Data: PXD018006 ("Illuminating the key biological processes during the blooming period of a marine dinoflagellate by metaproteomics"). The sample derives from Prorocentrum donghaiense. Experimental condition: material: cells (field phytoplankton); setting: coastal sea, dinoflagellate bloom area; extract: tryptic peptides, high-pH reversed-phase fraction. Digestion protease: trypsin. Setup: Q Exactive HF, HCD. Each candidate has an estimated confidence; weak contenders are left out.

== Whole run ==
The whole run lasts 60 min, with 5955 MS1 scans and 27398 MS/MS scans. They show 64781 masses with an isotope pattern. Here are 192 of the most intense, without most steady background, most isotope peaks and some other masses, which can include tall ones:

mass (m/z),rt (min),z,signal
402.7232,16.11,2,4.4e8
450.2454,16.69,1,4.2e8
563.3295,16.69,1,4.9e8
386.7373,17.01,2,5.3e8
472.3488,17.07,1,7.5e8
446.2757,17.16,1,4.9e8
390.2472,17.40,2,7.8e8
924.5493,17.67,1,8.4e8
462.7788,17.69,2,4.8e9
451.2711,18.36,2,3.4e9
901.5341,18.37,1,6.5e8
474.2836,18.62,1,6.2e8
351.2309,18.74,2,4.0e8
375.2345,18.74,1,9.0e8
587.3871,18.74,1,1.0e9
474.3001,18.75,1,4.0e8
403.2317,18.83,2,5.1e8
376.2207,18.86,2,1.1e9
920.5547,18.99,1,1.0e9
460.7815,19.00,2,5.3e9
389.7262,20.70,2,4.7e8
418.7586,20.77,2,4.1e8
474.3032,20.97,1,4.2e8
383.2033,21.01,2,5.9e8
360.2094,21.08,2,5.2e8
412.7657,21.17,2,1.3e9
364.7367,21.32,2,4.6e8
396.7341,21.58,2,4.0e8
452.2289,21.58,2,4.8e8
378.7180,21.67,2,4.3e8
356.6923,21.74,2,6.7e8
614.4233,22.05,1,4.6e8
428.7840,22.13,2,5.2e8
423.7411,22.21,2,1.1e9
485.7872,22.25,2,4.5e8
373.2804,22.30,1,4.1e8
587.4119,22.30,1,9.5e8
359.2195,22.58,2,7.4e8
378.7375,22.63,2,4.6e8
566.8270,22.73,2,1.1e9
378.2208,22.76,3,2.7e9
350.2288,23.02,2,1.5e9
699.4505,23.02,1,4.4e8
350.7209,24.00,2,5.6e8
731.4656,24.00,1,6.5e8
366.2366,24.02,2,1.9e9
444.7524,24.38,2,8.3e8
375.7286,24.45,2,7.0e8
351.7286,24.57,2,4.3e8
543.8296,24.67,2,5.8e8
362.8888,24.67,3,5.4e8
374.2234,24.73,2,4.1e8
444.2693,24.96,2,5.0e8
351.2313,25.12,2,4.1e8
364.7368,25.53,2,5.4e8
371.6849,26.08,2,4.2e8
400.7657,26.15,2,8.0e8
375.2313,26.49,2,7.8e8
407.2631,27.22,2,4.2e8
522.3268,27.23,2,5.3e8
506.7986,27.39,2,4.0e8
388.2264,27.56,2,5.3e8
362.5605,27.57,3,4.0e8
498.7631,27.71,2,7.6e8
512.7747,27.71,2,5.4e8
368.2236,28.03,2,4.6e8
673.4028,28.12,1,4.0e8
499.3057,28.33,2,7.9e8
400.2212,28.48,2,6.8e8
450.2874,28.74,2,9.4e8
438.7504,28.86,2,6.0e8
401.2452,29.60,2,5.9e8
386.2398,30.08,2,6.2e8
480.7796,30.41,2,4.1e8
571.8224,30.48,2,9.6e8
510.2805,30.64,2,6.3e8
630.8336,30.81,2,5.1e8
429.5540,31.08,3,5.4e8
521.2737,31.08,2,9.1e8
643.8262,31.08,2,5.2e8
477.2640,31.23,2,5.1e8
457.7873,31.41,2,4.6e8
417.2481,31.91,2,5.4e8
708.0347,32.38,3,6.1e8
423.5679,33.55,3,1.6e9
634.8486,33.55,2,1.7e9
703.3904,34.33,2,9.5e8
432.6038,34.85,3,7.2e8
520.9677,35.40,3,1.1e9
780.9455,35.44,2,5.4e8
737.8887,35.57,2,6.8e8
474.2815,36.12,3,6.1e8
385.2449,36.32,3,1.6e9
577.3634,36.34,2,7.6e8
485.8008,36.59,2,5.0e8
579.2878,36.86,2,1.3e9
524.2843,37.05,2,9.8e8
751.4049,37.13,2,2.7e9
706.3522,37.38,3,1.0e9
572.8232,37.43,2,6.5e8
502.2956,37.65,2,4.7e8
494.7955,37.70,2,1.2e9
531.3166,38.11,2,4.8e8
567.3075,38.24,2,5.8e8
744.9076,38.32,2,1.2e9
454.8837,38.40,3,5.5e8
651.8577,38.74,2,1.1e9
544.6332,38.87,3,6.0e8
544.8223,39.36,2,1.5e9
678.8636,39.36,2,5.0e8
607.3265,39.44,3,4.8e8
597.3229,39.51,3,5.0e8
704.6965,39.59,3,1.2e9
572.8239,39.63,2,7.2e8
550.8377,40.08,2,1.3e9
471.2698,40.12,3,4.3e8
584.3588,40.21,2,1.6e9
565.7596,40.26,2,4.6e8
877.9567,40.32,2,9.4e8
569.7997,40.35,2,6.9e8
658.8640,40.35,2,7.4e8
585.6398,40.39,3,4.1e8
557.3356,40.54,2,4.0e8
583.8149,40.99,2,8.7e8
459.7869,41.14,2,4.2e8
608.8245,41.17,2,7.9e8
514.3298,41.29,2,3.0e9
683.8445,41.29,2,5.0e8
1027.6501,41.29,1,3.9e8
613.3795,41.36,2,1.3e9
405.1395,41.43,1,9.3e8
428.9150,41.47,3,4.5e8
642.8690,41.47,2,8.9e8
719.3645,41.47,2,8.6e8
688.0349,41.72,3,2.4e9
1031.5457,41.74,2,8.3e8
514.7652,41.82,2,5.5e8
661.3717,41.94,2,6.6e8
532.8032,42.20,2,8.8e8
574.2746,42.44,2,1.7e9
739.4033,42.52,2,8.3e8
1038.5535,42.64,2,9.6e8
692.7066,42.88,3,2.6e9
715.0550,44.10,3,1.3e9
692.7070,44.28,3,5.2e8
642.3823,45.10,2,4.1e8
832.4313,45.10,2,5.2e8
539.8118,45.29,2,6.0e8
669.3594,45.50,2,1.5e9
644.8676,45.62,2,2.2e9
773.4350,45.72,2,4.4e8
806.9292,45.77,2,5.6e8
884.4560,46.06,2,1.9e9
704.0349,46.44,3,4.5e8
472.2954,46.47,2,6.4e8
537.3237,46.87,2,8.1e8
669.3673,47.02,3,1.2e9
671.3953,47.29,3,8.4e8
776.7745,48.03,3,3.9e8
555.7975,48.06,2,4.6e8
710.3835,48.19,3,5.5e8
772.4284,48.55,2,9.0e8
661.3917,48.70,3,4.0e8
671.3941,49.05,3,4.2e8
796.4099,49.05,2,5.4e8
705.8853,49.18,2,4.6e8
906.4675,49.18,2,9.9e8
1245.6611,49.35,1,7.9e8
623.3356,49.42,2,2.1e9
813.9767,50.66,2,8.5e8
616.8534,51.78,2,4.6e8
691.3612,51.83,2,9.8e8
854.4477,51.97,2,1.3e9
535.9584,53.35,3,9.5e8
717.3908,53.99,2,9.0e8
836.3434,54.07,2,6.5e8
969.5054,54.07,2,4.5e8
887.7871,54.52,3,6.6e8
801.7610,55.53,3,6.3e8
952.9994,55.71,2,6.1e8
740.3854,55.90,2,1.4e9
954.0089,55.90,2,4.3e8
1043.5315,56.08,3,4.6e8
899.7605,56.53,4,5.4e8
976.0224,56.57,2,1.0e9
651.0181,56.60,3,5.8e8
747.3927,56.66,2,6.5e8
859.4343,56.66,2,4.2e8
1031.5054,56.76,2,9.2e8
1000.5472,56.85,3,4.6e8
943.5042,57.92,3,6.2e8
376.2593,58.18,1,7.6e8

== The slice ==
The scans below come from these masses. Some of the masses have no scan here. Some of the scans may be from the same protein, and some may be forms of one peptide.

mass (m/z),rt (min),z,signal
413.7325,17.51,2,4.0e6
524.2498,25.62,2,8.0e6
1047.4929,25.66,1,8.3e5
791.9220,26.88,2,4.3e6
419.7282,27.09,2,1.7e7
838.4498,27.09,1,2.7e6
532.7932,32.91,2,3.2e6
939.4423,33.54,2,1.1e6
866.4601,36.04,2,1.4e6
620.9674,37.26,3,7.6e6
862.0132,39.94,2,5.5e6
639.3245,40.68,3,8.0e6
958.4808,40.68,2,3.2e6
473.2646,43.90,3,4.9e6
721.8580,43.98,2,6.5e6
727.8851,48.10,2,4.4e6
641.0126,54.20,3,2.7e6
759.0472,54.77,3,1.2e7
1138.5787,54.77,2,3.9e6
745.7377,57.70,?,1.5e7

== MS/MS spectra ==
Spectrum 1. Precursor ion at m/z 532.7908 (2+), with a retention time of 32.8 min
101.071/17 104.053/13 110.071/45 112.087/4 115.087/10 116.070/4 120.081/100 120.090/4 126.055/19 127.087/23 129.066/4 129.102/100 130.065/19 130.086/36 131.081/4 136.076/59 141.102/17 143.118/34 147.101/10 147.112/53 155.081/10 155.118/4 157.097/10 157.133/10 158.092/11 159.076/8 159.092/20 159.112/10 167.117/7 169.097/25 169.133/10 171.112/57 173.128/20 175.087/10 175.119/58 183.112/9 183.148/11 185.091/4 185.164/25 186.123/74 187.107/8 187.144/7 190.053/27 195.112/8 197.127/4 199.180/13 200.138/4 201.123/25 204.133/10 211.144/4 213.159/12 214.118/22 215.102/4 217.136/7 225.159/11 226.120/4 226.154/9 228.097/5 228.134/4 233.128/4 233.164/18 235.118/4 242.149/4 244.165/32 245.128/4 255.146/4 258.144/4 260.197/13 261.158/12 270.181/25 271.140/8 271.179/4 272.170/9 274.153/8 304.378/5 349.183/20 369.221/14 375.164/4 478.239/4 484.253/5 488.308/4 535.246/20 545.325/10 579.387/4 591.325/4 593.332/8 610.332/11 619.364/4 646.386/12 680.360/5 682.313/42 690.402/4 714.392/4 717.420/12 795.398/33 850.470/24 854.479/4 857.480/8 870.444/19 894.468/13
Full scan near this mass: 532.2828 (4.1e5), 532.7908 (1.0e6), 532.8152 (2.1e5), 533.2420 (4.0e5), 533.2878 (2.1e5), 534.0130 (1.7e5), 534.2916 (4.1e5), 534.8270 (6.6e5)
Identified fragments:
- 175.12: y1+ +R
- 349.18: y3+ +SS
- 535.25: y5+ +AD
- 682.31: y6+ +F
- 795.40: y7+ +L
- 894.47: y8+ +V
- 171.11: b2+ +VA
- 270.18: b3+ +V
- 158.09: y1-NH3+
- 143.12: a2+
- 112.09: immonium R-NH3
- 120.08: immonium F
Likeliest peptide: VAVLFADSSR
Chance of being right: 99%
Protein: Tryptophan synthase beta chain-like PALP domain-containing protein (PCOR1329_LOCUS29382, A0ABN9SG27, Prorocentrum cordatum)

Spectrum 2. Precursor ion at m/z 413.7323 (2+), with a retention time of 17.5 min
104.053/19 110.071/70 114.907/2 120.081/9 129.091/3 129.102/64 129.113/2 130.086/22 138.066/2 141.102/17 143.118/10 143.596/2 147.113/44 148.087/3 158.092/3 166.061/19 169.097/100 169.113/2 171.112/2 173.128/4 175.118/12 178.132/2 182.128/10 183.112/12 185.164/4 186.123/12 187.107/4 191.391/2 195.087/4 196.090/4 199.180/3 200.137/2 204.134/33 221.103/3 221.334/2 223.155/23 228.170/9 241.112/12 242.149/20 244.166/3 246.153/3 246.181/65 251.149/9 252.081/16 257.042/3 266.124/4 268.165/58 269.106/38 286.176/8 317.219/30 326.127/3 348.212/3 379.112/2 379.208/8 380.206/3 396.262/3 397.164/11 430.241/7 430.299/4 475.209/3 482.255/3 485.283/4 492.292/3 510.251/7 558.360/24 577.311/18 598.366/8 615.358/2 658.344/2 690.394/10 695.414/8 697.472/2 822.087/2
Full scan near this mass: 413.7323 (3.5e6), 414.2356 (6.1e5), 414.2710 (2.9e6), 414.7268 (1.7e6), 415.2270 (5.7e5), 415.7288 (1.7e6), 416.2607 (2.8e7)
Identified fragments:
- 147.11: y1+ +K
- 204.13: y2+ +G
- 317.22: y3+ +L
- 430.30: y4+ +L
- 558.36: y6+ +GA
- 695.41: y7+ +H
- 348.21: y7++
- 269.11: b2+ +MH
- 326.13: b3+ +G
- 397.16: b4+ +A
- 510.25: b5+ +L
- 129.10: y1-H2O+
- 130.09: y1-NH3+
- 186.12: y2-H2O+
- 187.11: y2-NH3+
- 241.11: a2+
- 482.26: a5+
- 242.15: int. GAL
- 266.12: int. HGA
- 379.21: int. HGAL
- 104.05: immonium M
- 110.07: immonium H
Likeliest peptide: MHGALLGK
Chance of being right: 99%
Protein: carbamoyl-phosphate synthase (ammonia) (PCOR1329_LOCUS538, A0ABN9PF76, Prorocentrum cordatum)

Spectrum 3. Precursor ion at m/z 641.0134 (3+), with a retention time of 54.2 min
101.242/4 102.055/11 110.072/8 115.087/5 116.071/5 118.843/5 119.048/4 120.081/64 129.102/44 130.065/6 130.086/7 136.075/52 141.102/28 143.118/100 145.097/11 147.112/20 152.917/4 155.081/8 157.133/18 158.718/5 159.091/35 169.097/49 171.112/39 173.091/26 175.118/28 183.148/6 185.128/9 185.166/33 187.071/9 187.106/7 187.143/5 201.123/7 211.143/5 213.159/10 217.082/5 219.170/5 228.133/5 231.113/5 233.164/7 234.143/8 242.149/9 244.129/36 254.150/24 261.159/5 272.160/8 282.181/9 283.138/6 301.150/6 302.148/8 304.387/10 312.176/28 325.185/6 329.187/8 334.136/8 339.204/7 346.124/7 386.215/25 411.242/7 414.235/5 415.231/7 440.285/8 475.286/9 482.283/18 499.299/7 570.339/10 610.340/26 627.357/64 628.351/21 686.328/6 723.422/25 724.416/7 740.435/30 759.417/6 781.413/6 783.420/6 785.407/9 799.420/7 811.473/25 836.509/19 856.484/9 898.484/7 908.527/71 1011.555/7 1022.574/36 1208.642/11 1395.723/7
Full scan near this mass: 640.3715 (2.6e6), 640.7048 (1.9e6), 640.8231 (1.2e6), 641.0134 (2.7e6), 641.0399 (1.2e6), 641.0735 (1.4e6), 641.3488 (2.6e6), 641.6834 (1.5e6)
Identified fragments:
- 175.12: y1+ +R
- 312.18: y2+ +H
- 411.24: y3+ +V
- 482.28: y4+ +A
- 610.34: y5+ +Q
- 723.42: y6+ +L
- 836.51: y7+ +L
- 1022.57: y9+ +GE
- 1208.64: y10+ +W
- 171.11: b2+ +GI
- 272.16: b3+ +T
- 414.24: b5+ +AA
- 781.41: y14-NH3++
- 254.15: b3-H2O+
- 325.19: b4-H2O+
- 143.12: a2+
- 242.15: int. AIG
- 244.13: int. TAA
- 102.06: immonium E
- 110.07: immonium H
- 159.09: immonium W
Likeliest peptide: GITAAIGEWGELLQAVHR
Chance of being right: 99%
Protein: Alpha-L-fucosidase (PCOR1329_LOCUS39437, A0ABN9TII1, Prorocentrum cordatum)

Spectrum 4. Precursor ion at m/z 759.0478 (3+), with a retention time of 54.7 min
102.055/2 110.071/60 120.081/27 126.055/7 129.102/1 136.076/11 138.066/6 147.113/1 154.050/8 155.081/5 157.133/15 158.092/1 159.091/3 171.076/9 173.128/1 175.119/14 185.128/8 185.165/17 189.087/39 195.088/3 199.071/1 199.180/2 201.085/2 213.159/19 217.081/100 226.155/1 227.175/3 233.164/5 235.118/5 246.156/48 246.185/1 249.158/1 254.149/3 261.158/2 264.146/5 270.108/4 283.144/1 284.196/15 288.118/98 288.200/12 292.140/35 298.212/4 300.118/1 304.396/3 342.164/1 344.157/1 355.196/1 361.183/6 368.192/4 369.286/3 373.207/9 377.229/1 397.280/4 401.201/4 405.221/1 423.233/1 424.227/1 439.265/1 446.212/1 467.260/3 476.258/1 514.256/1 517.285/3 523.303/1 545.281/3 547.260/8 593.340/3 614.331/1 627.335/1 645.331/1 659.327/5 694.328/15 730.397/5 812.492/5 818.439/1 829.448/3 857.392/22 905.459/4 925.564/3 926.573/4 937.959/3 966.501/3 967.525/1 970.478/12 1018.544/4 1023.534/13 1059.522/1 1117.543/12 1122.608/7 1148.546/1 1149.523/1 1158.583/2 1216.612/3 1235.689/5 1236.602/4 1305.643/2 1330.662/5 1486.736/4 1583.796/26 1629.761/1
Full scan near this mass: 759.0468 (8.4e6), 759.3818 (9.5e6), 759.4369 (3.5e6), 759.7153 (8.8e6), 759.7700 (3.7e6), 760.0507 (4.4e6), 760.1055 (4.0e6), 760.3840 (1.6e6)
Identified fragments:
- 175.12: y1+ +R
- 246.16: y2+ +A
- 361.18: y3+ +D
- 547.26: y4+ +W
- 694.33: y5+ +F
- 857.39: y6+ +Y
- 970.48: y7+ +L
- 1117.54: y8+ +F
- 1216.61: y9+ +V
- 1330.66: y10+ +N
- 1486.74: y12+ +GV
- 1583.80: y13+ +P
- 937.96: y16++ +PGH
- 217.08: b2+ +SE
- 288.12: b3+ +A
- 401.20: b4+ +I
- 1059.52: b11+
- 1158.58: b12+ +V
- 1305.64: b13+ +F
- 158.09: y1-NH3+
- 344.16: y3-NH3+
- 199.07: b2-H2O+
- 270.11: b3-H2O+
- 189.09: a2+
- 373.21: a4+
- 155.08: int. PG
- 157.13: int. AI-CO
- 185.13: int. AI
- 195.09: int. GH
- 201.09: int. EA
- 233.16: int. FL-CO
- 235.12: int. HP
- 254.15: int. PGV
- 261.16: int. FL
- 292.14: int. PGH
- 368.19: int. PGVN
- 405.22: int. IPGH
- 446.21: int. PGHPG
- 467.26: int. PGVNV
- 545.28: int. PGHPGV
- 614.33: int. PGVNVF
- 102.06: immonium E
- 110.07: immonium H
- 120.08: immonium F
- 136.08: immonium Y
- 159.09: immonium W
Likeliest peptide: SEAIPGHPGVNVFLYFWDAR
Chance of being right: 99%
Protein: Uncharacterized protein (PCOR1329_LOCUS74519, A0ABN9XD92, Prorocentrum cordatum)

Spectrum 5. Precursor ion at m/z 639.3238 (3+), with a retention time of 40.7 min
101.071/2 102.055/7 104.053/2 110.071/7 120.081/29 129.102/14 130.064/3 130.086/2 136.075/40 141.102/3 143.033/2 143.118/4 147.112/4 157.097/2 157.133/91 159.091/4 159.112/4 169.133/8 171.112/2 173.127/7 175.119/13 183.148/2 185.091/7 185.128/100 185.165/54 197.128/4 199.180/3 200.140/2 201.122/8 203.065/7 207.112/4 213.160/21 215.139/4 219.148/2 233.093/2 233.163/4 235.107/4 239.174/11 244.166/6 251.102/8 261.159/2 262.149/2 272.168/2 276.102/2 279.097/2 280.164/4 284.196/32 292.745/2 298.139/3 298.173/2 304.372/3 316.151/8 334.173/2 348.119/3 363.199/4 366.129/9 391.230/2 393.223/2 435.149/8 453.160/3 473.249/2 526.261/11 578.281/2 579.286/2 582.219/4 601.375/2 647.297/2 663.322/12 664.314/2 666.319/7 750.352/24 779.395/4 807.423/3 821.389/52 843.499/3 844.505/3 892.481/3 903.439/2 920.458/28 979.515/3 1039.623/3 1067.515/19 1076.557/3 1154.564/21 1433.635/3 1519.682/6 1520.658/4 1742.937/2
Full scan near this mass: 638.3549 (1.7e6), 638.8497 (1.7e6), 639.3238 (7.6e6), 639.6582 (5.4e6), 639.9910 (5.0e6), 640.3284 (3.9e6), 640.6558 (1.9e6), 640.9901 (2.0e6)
Identified fragments:
- 175.12: y1+ +R
- 262.15: y2+ +S
- 363.20: y3+ +T
- 526.26: y4+ +Y
- 663.32: y5+ +H
- 750.35: y6+ +S
- 821.39: y7+ +A
- 920.46: y8+ +V
- 1067.52: y9+ +F
- 1154.56: y10+ +S
- 1519.68: y13+ +SDY
- 185.13: b2+ +AL
- 284.20: b3+ +V
- 903.44: y8-NH3+
- 157.13: a2+
- 143.12: int. VA-CO
- 171.11: int. VA
- 173.13: int. IS-CO
- 185.17: int. LV-CO
- 201.12: int. IS
- 203.07: int. SD
- 207.11: int. SF-CO
- 213.16: int. LV
- 233.09: int. YS-H2O
- 235.11: int. SF
- 251.10: int. YS
- 279.10: int. DY
- 298.14: int. ISD-H2O
- 316.15: int. ISD
- 334.17: int. SFV
- 348.12: int. SDY-H2O
- 366.13: int. SDY
- 453.16: int. SDYS
- 110.07: immonium H
- 120.08: immonium F
- 136.08: immonium Y
Likeliest peptide: ALVISDYSFVASHYTSR
Chance of being right: 99%
Protein: a variant or close relative of carbamoyl-phosphate synthase (ammonia) (PCOR1329_LOCUS538, A0ABN9PF76, Prorocentrum cordatum)

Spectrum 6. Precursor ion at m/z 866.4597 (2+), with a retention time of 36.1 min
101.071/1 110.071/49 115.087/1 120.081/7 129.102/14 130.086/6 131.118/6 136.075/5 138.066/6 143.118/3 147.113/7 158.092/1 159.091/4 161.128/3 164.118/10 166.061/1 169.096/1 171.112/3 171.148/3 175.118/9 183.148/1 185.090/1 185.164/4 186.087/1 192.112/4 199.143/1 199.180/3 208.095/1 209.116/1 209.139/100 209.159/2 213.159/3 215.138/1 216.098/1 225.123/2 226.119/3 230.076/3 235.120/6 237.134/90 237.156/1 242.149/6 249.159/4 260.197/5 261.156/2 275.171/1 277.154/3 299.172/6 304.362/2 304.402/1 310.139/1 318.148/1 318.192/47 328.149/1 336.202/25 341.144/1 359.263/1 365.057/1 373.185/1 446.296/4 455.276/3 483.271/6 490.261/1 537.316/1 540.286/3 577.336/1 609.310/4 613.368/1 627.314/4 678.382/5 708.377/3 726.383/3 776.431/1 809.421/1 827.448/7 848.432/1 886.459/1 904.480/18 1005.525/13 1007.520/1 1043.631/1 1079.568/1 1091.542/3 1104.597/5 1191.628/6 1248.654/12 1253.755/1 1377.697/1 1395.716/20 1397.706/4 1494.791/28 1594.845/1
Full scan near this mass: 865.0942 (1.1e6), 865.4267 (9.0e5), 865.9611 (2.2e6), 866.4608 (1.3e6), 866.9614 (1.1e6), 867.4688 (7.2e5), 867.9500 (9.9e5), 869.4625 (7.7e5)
Identified fragments:
- 147.11: y1+ +K
- 776.43: y7+
- 1594.85: y15+
- 237.13: b2+ +HV
- 336.20: b3+ +V
- 483.27: b4+ +F
- 540.29: b5+ +G
- 827.45: b8+ +SVT
- 129.10: y1-H2O+
- 130.09: y1-NH3+
- 318.19: b3-H2O+
- 609.31: b6-H2O+
- 708.38: b7-H2O+
- 809.42: b8-H2O+
- 209.14: a2+
- 455.28: a4+
- 171.15: int. VV-CO
- 199.14: int. VV
- 110.07: immonium H
- 120.08: immonium F
Likeliest peptide: HVVFGSVTEGMDVVKK
Chance of being right: 95%
Protein: Peptidyl-prolyl cis-trans isomerase (PCOR1329_LOCUS67469, A0ABN9WHS7, Prorocentrum cordatum)

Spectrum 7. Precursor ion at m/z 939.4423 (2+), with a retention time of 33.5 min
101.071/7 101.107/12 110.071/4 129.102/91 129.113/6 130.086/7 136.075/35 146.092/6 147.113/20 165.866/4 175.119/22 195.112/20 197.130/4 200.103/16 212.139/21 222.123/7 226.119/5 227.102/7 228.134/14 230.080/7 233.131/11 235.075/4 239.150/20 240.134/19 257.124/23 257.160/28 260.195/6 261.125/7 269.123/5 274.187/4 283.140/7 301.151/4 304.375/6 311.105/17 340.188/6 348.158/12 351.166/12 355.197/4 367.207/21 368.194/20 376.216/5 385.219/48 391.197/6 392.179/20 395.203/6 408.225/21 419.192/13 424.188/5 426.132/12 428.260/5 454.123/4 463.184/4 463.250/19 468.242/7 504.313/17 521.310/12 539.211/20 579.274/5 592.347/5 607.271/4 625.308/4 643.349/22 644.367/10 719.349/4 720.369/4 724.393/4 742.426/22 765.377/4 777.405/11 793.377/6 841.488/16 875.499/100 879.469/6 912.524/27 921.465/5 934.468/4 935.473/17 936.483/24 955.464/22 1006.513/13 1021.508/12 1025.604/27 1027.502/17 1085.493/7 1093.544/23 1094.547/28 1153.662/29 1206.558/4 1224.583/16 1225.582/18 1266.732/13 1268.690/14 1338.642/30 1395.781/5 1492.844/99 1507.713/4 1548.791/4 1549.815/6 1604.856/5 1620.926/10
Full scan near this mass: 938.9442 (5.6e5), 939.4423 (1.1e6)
Identified fragments:
- 147.11: y1+ +K
- 376.22: y4+ +GTA
- 463.25: y5+ +S
- 777.41: y9+
- 935.47: y11+ +GT
- 468.24: y11++
- 1006.51: y12+ +A
- 1093.54: y13+ +S
- 1224.58: y14+ +M
- 392.18: b3+ +LDY
- 539.21: b4+ +M[+15.9949]
- 129.10: y1-H2O+
- 130.09: y1-NH3+
- 101.11: immonium K
- 136.08: immonium Y
- 936.48: y11+ iso1
- 1094.55: y13+ iso1
- 1225.58: y14+ iso1
Likeliest peptide: LDYM[+15.9949]IMSAGTGGTVSGTAK isolated at M+2
Chance of being right: 90%
Protein: Tryptophan synthase beta chain-like PALP domain-containing protein (PCOR1329_LOCUS29382, A0ABN9SG27, Prorocentrum cordatum)

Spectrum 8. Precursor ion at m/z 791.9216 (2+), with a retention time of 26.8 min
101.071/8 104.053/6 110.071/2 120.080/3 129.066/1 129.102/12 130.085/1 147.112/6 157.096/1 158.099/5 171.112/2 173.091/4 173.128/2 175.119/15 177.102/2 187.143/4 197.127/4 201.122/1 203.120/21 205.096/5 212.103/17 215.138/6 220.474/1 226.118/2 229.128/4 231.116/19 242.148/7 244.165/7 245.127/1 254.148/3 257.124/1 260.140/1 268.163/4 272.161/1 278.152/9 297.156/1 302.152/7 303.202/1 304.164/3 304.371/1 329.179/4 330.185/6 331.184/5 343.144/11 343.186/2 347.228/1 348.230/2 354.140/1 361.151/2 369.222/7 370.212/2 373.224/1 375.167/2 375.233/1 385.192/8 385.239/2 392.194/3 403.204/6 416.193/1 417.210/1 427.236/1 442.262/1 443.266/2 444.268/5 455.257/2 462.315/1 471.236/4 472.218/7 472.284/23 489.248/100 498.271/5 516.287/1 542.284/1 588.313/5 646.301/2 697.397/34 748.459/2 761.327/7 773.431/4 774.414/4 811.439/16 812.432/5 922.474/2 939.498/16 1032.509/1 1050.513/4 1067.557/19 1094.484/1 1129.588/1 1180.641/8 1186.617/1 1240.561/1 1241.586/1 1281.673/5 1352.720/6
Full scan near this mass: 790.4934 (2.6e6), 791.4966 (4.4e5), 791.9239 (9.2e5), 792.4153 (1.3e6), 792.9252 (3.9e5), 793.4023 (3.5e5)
Identified fragments:
- 175.12: y1+ +R
- 375.23: y3+ +SI
- 472.28: y4+ +P
- 697.40: y6+ +PQ
- 811.44: y7+ +N
- 939.50: y8+ +Q
- 1067.56: y9+ +Q
- 1180.64: y10+ +L
- 1281.67: y11+ +T
- 1352.72: y12+ +A
- 231.12: b2+ +MV
- 302.15: b3+ +A
- 403.20: b4+ +T
- 516.29: b5+ +L
- 455.26: y4-NH3+
- 922.47: y8-NH3+
- 385.19: b4-H2O+
- 498.27: b5-H2O+
- 203.12: a2+
- 254.15: int. VAT-H2O
- 272.16: int. VAT
- 101.07: immonium Q
- 104.05: immonium M
Likeliest peptide: MVATLQQNPQPSIR
Chance of being right: 99%
Protein: CCR4-NOT transcription complex subunit 9 (PCOR1329_LOCUS30289, A0ABN9SK99, Prorocentrum cordatum)

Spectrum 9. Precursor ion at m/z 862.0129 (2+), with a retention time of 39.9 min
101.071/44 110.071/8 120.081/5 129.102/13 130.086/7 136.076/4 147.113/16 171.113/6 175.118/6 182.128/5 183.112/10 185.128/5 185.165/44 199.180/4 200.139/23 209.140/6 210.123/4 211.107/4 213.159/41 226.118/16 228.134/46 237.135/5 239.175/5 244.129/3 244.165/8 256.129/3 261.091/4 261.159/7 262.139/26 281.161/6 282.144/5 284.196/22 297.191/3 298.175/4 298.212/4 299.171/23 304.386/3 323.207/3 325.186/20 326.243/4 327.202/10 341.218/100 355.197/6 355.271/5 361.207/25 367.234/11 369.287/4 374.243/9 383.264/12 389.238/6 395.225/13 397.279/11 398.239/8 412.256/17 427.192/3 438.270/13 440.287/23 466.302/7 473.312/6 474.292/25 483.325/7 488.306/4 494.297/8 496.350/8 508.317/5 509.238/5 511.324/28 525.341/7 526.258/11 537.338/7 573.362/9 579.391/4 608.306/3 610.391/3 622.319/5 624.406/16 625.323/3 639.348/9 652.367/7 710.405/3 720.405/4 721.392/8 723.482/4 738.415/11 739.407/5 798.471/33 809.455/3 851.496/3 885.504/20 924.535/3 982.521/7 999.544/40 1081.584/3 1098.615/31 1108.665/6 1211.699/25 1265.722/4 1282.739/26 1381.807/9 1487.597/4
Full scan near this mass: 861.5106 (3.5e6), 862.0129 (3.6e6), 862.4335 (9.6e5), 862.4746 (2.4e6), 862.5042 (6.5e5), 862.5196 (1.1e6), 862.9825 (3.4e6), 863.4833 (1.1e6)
Identified fragments:
- 147.11: y1+ +K
- 262.14: y2+ +D
- 361.21: y3+ +V
- 474.29: y4+ +I
- 573.36: y5+ +V
- 798.47: y7+ +PQ
- 885.50: y8+ +S
- 999.54: y9+ +N
- 1098.62: y10+ +V
- 1211.70: y11+ +L
- 1282.74: y12+ +A
- 1381.81: y13+ +V
- 213.16: b2+ +LV
- 341.22: b3+ +Q
- 440.29: b4+ +V
- 511.32: b5+ +A
- 624.41: b6+ +L
- 723.48: b7+ +V
- 129.10: y1-H2O+
- 130.09: y1-NH3+
- 244.13: y2-H2O+
- 982.52: y9-NH3+
- 1081.58: y10-NH3+
- 1265.72: y12-NH3+
- 323.21: b3-H2O+
- 494.30: b5-NH3+
- 185.17: a2+
- 483.33: a5+
- 171.11: int. VA
- 185.13: int. AL
- 200.14: int. VQ-CO
- 226.12: int. PQ
- 228.13: int. VQ
- 284.20: int. VAL
- 299.17: int. QVA
- 325.19: int. PQV
- 327.20: int. VQV
- 383.26: int. VALV
- 398.24: int. VQVA
- 412.26: int. QVAL
- 427.19: int. NSPQ
- 438.27: int. PQVI
- 537.34: int. PQVIV
- 652.37: int. PQVIVD
- 101.07: immonium Q
Likeliest peptide: LVQVALVNSPQVIVDK isolated at M+1
Chance of being right: 99%
Protein: carbamoyl-phosphate synthase (ammonia) (PCOR1329_LOCUS538, A0ABN9PF76, Prorocentrum cordatum)

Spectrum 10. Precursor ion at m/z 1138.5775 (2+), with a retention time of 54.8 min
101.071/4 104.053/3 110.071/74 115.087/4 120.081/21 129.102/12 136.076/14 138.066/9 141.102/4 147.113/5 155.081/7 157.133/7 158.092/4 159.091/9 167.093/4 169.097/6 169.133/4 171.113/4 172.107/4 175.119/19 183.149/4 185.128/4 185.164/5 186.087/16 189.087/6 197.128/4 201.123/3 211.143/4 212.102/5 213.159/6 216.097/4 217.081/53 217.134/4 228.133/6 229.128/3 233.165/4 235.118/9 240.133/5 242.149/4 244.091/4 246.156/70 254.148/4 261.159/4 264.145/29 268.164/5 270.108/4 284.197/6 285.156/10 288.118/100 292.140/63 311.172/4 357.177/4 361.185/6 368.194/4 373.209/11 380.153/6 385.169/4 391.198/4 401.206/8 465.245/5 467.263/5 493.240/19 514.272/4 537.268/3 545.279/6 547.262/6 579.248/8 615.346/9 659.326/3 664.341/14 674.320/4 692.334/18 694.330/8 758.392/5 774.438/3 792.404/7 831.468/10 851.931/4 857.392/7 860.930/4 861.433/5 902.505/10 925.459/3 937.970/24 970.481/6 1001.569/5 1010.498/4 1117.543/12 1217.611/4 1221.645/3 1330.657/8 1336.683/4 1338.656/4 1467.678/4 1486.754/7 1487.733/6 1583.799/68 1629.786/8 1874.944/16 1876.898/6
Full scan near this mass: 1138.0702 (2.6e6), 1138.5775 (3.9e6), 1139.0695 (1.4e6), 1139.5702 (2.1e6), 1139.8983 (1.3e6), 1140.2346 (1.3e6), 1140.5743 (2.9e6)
Identified fragments:
- 175.12: y1+ +R
- 246.16: y2+ +A
- 361.19: y3+ +D
- 547.26: y4+ +W
- 694.33: y5+ +F
- 857.39: y6+ +Y
- 970.48: y7+ +L
- 1117.54: y8+ +F
- 1330.66: y10+ +NV
- 1486.75: y12+ +GV
- 1583.80: y13+ +P
- 792.40: y13++
- 860.93: y14++ +H
- 1874.94: y16+ +PG
- 937.97: y16++
- 217.08: b2+ +SE
- 288.12: b3+ +A
- 401.21: b4+ +I
- 692.33: b7+ +PGH
- 158.09: y1-NH3+
- 229.13: y2-NH3+
- 851.93: y14-H2O++
- 270.11: b3-H2O+
- 537.27: b6-H2O+
- 674.32: b7-H2O+
- 189.09: a2+
- 373.21: a4+
- 664.34: a7+
- 155.08: int. PG
- 157.13: int. AI-CO
- 183.15: int. IP-CO
- 185.13: int. AI
- 211.14: int. IP
- 233.17: int. FL-CO
- 235.12: int. HP
- 254.15: int. PGV
- 261.16: int. FL
- 268.16: int. IPG
- 292.14: int. PGH
- 368.19: int. PGVN
- 467.26: int. PGVNV
- 545.28: int. PGHPGV
- 110.07: immonium H
- 120.08: immonium F
- 136.08: immonium Y
- 159.09: immonium W
- 861.43: y14++ iso1
Likeliest peptide: SEAIPGHPGVNVFLYFWDAR isolated at M+1
Chance of being right: 99%
Protein: Uncharacterized protein (PCOR1329_LOCUS74519, A0ABN9XD92, Prorocentrum cordatum)

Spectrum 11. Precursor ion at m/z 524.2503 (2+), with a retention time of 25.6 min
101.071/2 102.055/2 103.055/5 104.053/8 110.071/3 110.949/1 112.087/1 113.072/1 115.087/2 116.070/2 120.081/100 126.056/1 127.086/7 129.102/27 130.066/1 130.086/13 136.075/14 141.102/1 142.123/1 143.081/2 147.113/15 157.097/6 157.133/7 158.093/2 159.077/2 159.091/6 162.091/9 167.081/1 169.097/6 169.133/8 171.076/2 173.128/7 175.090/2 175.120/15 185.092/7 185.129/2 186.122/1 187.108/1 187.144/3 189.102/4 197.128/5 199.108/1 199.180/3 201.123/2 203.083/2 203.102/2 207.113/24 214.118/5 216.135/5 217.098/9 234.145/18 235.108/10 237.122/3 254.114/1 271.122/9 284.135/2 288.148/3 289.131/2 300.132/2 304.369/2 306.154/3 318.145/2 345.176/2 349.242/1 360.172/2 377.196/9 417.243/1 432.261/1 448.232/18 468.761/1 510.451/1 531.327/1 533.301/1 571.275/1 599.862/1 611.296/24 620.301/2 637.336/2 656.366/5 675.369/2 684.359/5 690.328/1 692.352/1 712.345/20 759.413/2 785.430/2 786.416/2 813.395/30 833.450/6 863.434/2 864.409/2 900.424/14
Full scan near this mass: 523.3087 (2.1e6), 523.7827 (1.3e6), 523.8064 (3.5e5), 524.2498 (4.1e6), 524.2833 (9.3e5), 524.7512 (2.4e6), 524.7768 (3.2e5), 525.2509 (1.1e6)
Identified fragments:
- 175.12: y1+ +R
- 377.20: y3+ +AM
- 448.23: y4+ +A
- 611.30: y5+ +Y
- 712.35: y6+ +T
- 813.40: y7+ +T
- 900.42: y8+ +S
- 235.11: b2+ +FS
- 158.09: y1-NH3+
- 288.15: y2-H2O+
- 289.13: y2-NH3+
- 360.17: y3-NH3+
- 217.10: b2-H2O+
- 318.15: b3-H2O+
- 207.11: a2+
- 115.09: int. AA-CO
- 143.08: int. AA
- 175.09: int. AM-CO
- 185.09: int. TT-H2O
- 203.08: int. AM
- 203.10: int. TT
- 104.05: immonium M
- 112.09: immonium R-NH3
- 120.08: immonium F
- 136.08: immonium Y
Likeliest peptide: FSTTYAAMR
Chance of being right: 99%
Protein: YqgF/RNase H-like domain-containing protein (PCOR1329_LOCUS3043, A0ABN9PLS0, Prorocentrum cordatum)

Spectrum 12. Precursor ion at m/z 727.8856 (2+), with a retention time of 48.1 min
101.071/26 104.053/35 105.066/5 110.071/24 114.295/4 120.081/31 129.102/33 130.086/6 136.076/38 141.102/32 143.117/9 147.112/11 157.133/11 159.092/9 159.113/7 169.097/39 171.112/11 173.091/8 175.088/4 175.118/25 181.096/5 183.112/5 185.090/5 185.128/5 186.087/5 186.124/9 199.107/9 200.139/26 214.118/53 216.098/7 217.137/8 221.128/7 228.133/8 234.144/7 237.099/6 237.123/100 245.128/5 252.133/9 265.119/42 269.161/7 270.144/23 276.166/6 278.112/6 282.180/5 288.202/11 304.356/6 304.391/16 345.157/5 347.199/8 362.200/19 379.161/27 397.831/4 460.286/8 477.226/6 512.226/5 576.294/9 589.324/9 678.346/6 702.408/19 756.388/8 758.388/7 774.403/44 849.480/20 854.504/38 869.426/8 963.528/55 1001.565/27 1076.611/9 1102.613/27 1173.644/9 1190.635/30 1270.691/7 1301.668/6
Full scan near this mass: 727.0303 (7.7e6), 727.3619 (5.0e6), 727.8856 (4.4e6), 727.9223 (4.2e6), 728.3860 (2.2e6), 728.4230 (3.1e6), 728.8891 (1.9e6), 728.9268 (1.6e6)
Identified fragments:
- 175.12: y1+ +R
- 276.17: y2+ +T
- 347.20: y3+ +A
- 460.29: y4+ +L
- 589.32: y5+ +E
- 702.41: y6+ +I
- 849.48: y7+ +F
- 963.53: y8+ +N
- 1076.61: y9+ +I
- 1190.64: y10+ +N
- 265.12: b2+ +TY
- 379.16: b3+ +N
- 1173.64: y10-NH3+
- 237.12: a2+
- 120.08: immonium F
- 136.08: immonium Y
Likeliest peptide: TYNINFIELATR
Chance of being right: 99%
Protein: carbamoyl-phosphate synthase (ammonia) (PCOR1329_LOCUS538, A0ABN9PF76, Prorocentrum cordatum)

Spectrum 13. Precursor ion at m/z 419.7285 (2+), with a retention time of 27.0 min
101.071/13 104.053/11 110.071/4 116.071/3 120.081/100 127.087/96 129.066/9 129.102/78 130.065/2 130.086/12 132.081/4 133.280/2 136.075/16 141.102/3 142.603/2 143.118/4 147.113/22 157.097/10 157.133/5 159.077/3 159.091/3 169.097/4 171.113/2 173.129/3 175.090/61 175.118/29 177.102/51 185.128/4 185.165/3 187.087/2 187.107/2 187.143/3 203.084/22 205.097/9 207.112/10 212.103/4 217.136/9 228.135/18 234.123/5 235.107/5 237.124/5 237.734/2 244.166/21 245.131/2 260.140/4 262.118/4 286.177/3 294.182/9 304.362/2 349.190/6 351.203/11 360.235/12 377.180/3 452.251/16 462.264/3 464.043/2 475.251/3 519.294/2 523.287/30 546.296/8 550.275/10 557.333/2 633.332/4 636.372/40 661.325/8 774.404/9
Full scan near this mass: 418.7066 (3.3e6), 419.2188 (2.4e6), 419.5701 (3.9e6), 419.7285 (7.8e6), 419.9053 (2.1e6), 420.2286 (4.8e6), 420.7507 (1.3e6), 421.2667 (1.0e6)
Identified fragments:
- 147.11: y1+ +K
- 294.18: y2+ +F
- 351.20: y3+ +G
- 452.25: y4+ +T
- 523.29: y5+ +A
- 636.37: y6+ +I
- 203.08: b2+ +AM
- 129.10: y1-H2O+
- 130.09: y1-NH3+
- 175.09: a2+
- 286.18: int. IAT
- 377.18: int. ATGF
- 104.05: immonium M
- 120.08: immonium F
Likeliest peptide: AMIATGFK
Chance of being right: 99%
Protein: carbamoyl-phosphate synthase (ammonia) (PCOR1329_LOCUS538, A0ABN9PF76, Prorocentrum cordatum)

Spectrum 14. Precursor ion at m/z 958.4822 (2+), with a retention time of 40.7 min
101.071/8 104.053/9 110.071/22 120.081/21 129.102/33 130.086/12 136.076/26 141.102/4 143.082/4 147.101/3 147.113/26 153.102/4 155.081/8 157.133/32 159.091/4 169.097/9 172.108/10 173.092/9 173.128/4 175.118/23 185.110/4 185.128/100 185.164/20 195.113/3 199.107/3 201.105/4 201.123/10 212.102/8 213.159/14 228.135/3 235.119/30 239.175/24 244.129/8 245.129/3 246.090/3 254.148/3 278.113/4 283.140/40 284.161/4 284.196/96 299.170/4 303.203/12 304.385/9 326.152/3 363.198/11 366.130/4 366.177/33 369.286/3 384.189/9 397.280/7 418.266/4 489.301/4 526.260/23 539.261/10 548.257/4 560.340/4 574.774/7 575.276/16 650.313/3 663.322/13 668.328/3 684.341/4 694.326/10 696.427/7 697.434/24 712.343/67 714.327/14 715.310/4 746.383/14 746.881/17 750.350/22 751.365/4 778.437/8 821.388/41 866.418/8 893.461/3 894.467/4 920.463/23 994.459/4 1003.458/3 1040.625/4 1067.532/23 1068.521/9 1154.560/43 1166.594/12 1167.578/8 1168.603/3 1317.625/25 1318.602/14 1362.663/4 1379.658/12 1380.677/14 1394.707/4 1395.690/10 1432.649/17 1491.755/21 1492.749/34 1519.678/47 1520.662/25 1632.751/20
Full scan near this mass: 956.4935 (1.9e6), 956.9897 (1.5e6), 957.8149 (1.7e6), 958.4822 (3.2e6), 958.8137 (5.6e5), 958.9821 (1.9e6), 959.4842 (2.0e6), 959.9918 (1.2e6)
The same neutral mass as scan 5, at another charge and at about the same time. The peaks in common include scan 5's y4+, y5+, y6+, y7+, y8+, y9+, y10+ and y13+.
Identified fragments:
- 175.12: y1+ +R
- 363.20: y3+ +TS
- 526.26: y4+ +Y
- 663.32: y5+ +H
- 750.35: y6+ +S
- 821.39: y7+ +A
- 920.46: y8+ +V
- 1067.53: y9+ +F
- 1154.56: y10+ +S
- 1317.63: y11+ +Y
- 1432.65: y12+ +D
- 1519.68: y13+ +S
- 1632.75: y14+ +I
- 866.42: y15++ +V
- 185.13: b2+ +AL
- 284.20: b3+ +V
- 397.28: b4+ +I
- 1166.59: b11+
- 650.31: y11-H2O++
- 157.13: a2+
- 369.29: a4+
- 173.13: int. IS-CO
- 185.16: int. LV-CO
- 201.12: int. IS
- 213.16: int. LV
- 366.13: int. SDY
- 110.07: immonium H
- 120.08: immonium F
- 136.08: immonium Y
Likeliest peptide: ALVISDYSFVASHYTSR
Chance of being right: 99%
Protein: a variant or close relative of carbamoyl-phosphate synthase (ammonia) (PCOR1329_LOCUS538, A0ABN9PF76, Prorocentrum cordatum)

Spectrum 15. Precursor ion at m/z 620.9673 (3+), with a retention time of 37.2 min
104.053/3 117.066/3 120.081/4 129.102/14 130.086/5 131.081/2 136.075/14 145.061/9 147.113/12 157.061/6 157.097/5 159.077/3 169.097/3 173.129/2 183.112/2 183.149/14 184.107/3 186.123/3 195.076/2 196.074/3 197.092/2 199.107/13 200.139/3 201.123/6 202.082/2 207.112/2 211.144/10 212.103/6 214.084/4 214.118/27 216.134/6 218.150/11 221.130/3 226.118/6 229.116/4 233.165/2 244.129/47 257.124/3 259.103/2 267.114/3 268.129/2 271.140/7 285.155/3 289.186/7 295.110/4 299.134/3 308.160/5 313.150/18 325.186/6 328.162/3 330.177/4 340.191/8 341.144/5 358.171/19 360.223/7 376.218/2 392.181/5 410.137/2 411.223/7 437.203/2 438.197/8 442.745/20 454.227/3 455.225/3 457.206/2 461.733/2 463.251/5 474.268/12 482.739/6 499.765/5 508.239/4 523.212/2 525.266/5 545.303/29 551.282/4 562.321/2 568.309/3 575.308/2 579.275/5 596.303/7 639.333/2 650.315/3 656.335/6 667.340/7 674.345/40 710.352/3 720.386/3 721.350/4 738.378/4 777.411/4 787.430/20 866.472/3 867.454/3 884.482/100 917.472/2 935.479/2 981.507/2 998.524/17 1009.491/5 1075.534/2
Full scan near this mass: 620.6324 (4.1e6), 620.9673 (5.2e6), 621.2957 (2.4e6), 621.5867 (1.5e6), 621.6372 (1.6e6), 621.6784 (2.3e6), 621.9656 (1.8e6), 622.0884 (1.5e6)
Identified fragments:
- 147.11: y1+ +K
- 218.15: y2+ +A
- 376.22: y4+ +GT
- 463.25: y5+ +S
- 562.32: y6+ +V
- 720.39: y8+ +GT
- 777.41: y9+ +G
- 935.48: y11+ +GT
- 229.12: b2+ +LD
- 392.18: b3+ +Y
- 523.21: b4+ +M
- 129.10: y1-H2O+
- 130.09: y1-NH3+
- 200.14: y2-H2O+
- 917.47: y11-H2O+
- 1075.53: y13-H2O+
- 201.12: a2+
- 104.05: immonium M
- 136.08: immonium Y
Likeliest peptide: LDYMIMSAGTGGTVSGTAK isolated at M+1
Chance of being right: 90%
Protein: Tryptophan synthase beta chain-like PALP domain-containing protein (PCOR1329_LOCUS29382, A0ABN9SG27, Prorocentrum cordatum)

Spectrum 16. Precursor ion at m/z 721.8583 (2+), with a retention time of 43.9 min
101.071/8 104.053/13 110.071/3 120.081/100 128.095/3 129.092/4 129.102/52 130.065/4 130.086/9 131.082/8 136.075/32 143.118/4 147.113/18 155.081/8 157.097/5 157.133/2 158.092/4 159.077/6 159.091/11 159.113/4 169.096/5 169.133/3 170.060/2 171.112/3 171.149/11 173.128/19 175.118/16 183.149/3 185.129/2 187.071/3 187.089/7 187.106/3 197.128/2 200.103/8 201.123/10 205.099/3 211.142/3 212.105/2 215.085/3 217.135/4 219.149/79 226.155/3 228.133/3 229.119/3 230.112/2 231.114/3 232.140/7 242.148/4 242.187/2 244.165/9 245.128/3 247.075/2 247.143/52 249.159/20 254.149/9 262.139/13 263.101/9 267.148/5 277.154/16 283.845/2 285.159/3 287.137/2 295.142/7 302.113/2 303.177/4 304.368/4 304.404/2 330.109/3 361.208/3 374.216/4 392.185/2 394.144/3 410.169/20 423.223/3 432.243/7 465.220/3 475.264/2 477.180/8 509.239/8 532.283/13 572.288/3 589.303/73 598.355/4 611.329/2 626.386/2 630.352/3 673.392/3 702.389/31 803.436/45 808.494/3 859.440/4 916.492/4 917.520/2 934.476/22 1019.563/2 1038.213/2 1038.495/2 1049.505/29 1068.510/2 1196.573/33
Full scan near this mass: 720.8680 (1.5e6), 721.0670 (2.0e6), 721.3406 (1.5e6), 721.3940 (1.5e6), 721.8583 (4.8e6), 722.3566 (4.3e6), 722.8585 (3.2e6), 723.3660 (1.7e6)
Identified fragments:
- 175.12: y1+ +R
- 232.14: y2+ +G
- 303.18: y3+ +A
- 374.22: y4+ +A
- 475.26: y5+ +T
- 532.28: y6+ +G
- 589.30: y7+ +G
- 702.39: y8+ +I
- 803.44: y9+ +T
- 934.48: y10+ +M
- 1049.51: y11+ +D
- 1196.57: y12+ +F
- 247.14: b2+ +VF
- 509.24: b4+ +FD
- 158.09: y1-NH3+
- 219.15: a2+
- 131.08: int. GT-CO
- 143.12: int. IG-CO
- 159.08: int. GT
- 171.11: int. IG
- 200.10: int. AAG
- 228.13: int. IGG
- 230.11: int. GTA
- 247.08: int. DM
- 263.10: int. FD
- 267.15: int. FF-CO
- 287.14: int. GGTA
- 295.14: int. FF
- 394.14: int. FDM
- 410.17: int. FFD
- 104.05: immonium M
- 120.08: immonium F
Likeliest peptide: VFFDMTIGGTAAGR
Chance of being right: 99%
Protein: Peptidyl-prolyl cis-trans isomerase (PCOR1329_LOCUS67469, A0ABN9WHS7, Prorocentrum cordatum)

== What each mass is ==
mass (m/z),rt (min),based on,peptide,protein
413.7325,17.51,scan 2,MHGALLGK,carbamoyl-phosphate synthase (ammonia) (A0ABN9PF76)
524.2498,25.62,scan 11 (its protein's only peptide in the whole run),FSTTYAAMR,YqgF/RNase H-like domain-containing protein (A0ABN9PLS0) (rests on one peptide)
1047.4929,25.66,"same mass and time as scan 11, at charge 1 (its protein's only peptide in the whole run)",FSTTYAAMR,YqgF/RNase H-like domain-containing protein (A0ABN9PLS0) (rests on one peptide)
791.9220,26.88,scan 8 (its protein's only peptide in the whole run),MVATLQQNPQPSIR,CCR4-NOT transcription complex subunit 9 (A0ABN9SK99) (rests on one peptide)
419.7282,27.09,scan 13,AMIATGFK,carbamoyl-phosphate synthase (ammonia) (A0ABN9PF76)
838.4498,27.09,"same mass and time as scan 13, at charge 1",AMIATGFK,carbamoyl-phosphate synthase (ammonia) (A0ABN9PF76)
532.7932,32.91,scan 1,VAVLFADSSR,Tryptophan synthase beta chain-like PALP domain-containing protein (A0ABN9SG27)
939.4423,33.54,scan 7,LDYM[+15.9949]IMSAGTGGTVSGTAK isolated at M+2,Tryptophan synthase beta chain-like PALP domain-containing protein (A0ABN9SG27)
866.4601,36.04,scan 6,HVVFGSVTEGMDVVKK,Peptidyl-prolyl cis-trans isomerase (A0ABN9WHS7)
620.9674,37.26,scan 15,LDYMIMSAGTGGTVSGTAK isolated at M+1,Tryptophan synthase beta chain-like PALP domain-containing protein (A0ABN9SG27)
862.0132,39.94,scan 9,LVQVALVNSPQVIVDK isolated at M+1,carbamoyl-phosphate synthase (ammonia) (A0ABN9PF76)
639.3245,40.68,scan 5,ALVISDYSFVASHYTSR,a variant or close relative of carbamoyl-phosphate synthase (ammonia) (A0ABN9PF76)
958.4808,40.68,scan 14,ALVISDYSFVASHYTSR,a variant or close relative of carbamoyl-phosphate synthase (ammonia) (A0ABN9PF76)
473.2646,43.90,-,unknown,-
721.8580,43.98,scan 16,VFFDMTIGGTAAGR,Peptidyl-prolyl cis-trans isomerase (A0ABN9WHS7)
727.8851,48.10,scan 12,TYNINFIELATR,carbamoyl-phosphate synthase (ammonia) (A0ABN9PF76)
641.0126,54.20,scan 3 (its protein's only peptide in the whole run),GITAAIGEWGELLQAVHR,Alpha-L-fucosidase (A0ABN9TII1) (rests on one peptide)
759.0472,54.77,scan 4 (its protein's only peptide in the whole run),SEAIPGHPGVNVFLYFWDAR,Uncharacterized protein (A0ABN9XD92) (rests on one peptide)
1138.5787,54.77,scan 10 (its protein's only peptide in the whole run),SEAIPGHPGVNVFLYFWDAR isolated at M+1,Uncharacterized protein (A0ABN9XD92) (rests on one peptide)
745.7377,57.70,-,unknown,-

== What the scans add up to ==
- Scans 1, 7 and 15: 2 peptides of Tryptophan synthase beta chain-like PALP domain-containing protein (PCOR1329_LOCUS29382, A0ABN9SG27, Prorocentrum cordatum). These scans cover residues 253-271 and 384-393 of its 433 residues.
- Scans 2, 5, 9, 12, 13 and 14: 5 peptides of carbamoyl-phosphate synthase (ammonia) (PCOR1329_LOCUS538, A0ABN9PF76, Prorocentrum cordatum) or of its close relatives.
- Scans 6 and 16: 2 peptides of Peptidyl-prolyl cis-trans isomerase (PCOR1329_LOCUS67469, A0ABN9WHS7, Prorocentrum cordatum). These scans cover residues 6-19 and 133-148 of its 172 residues.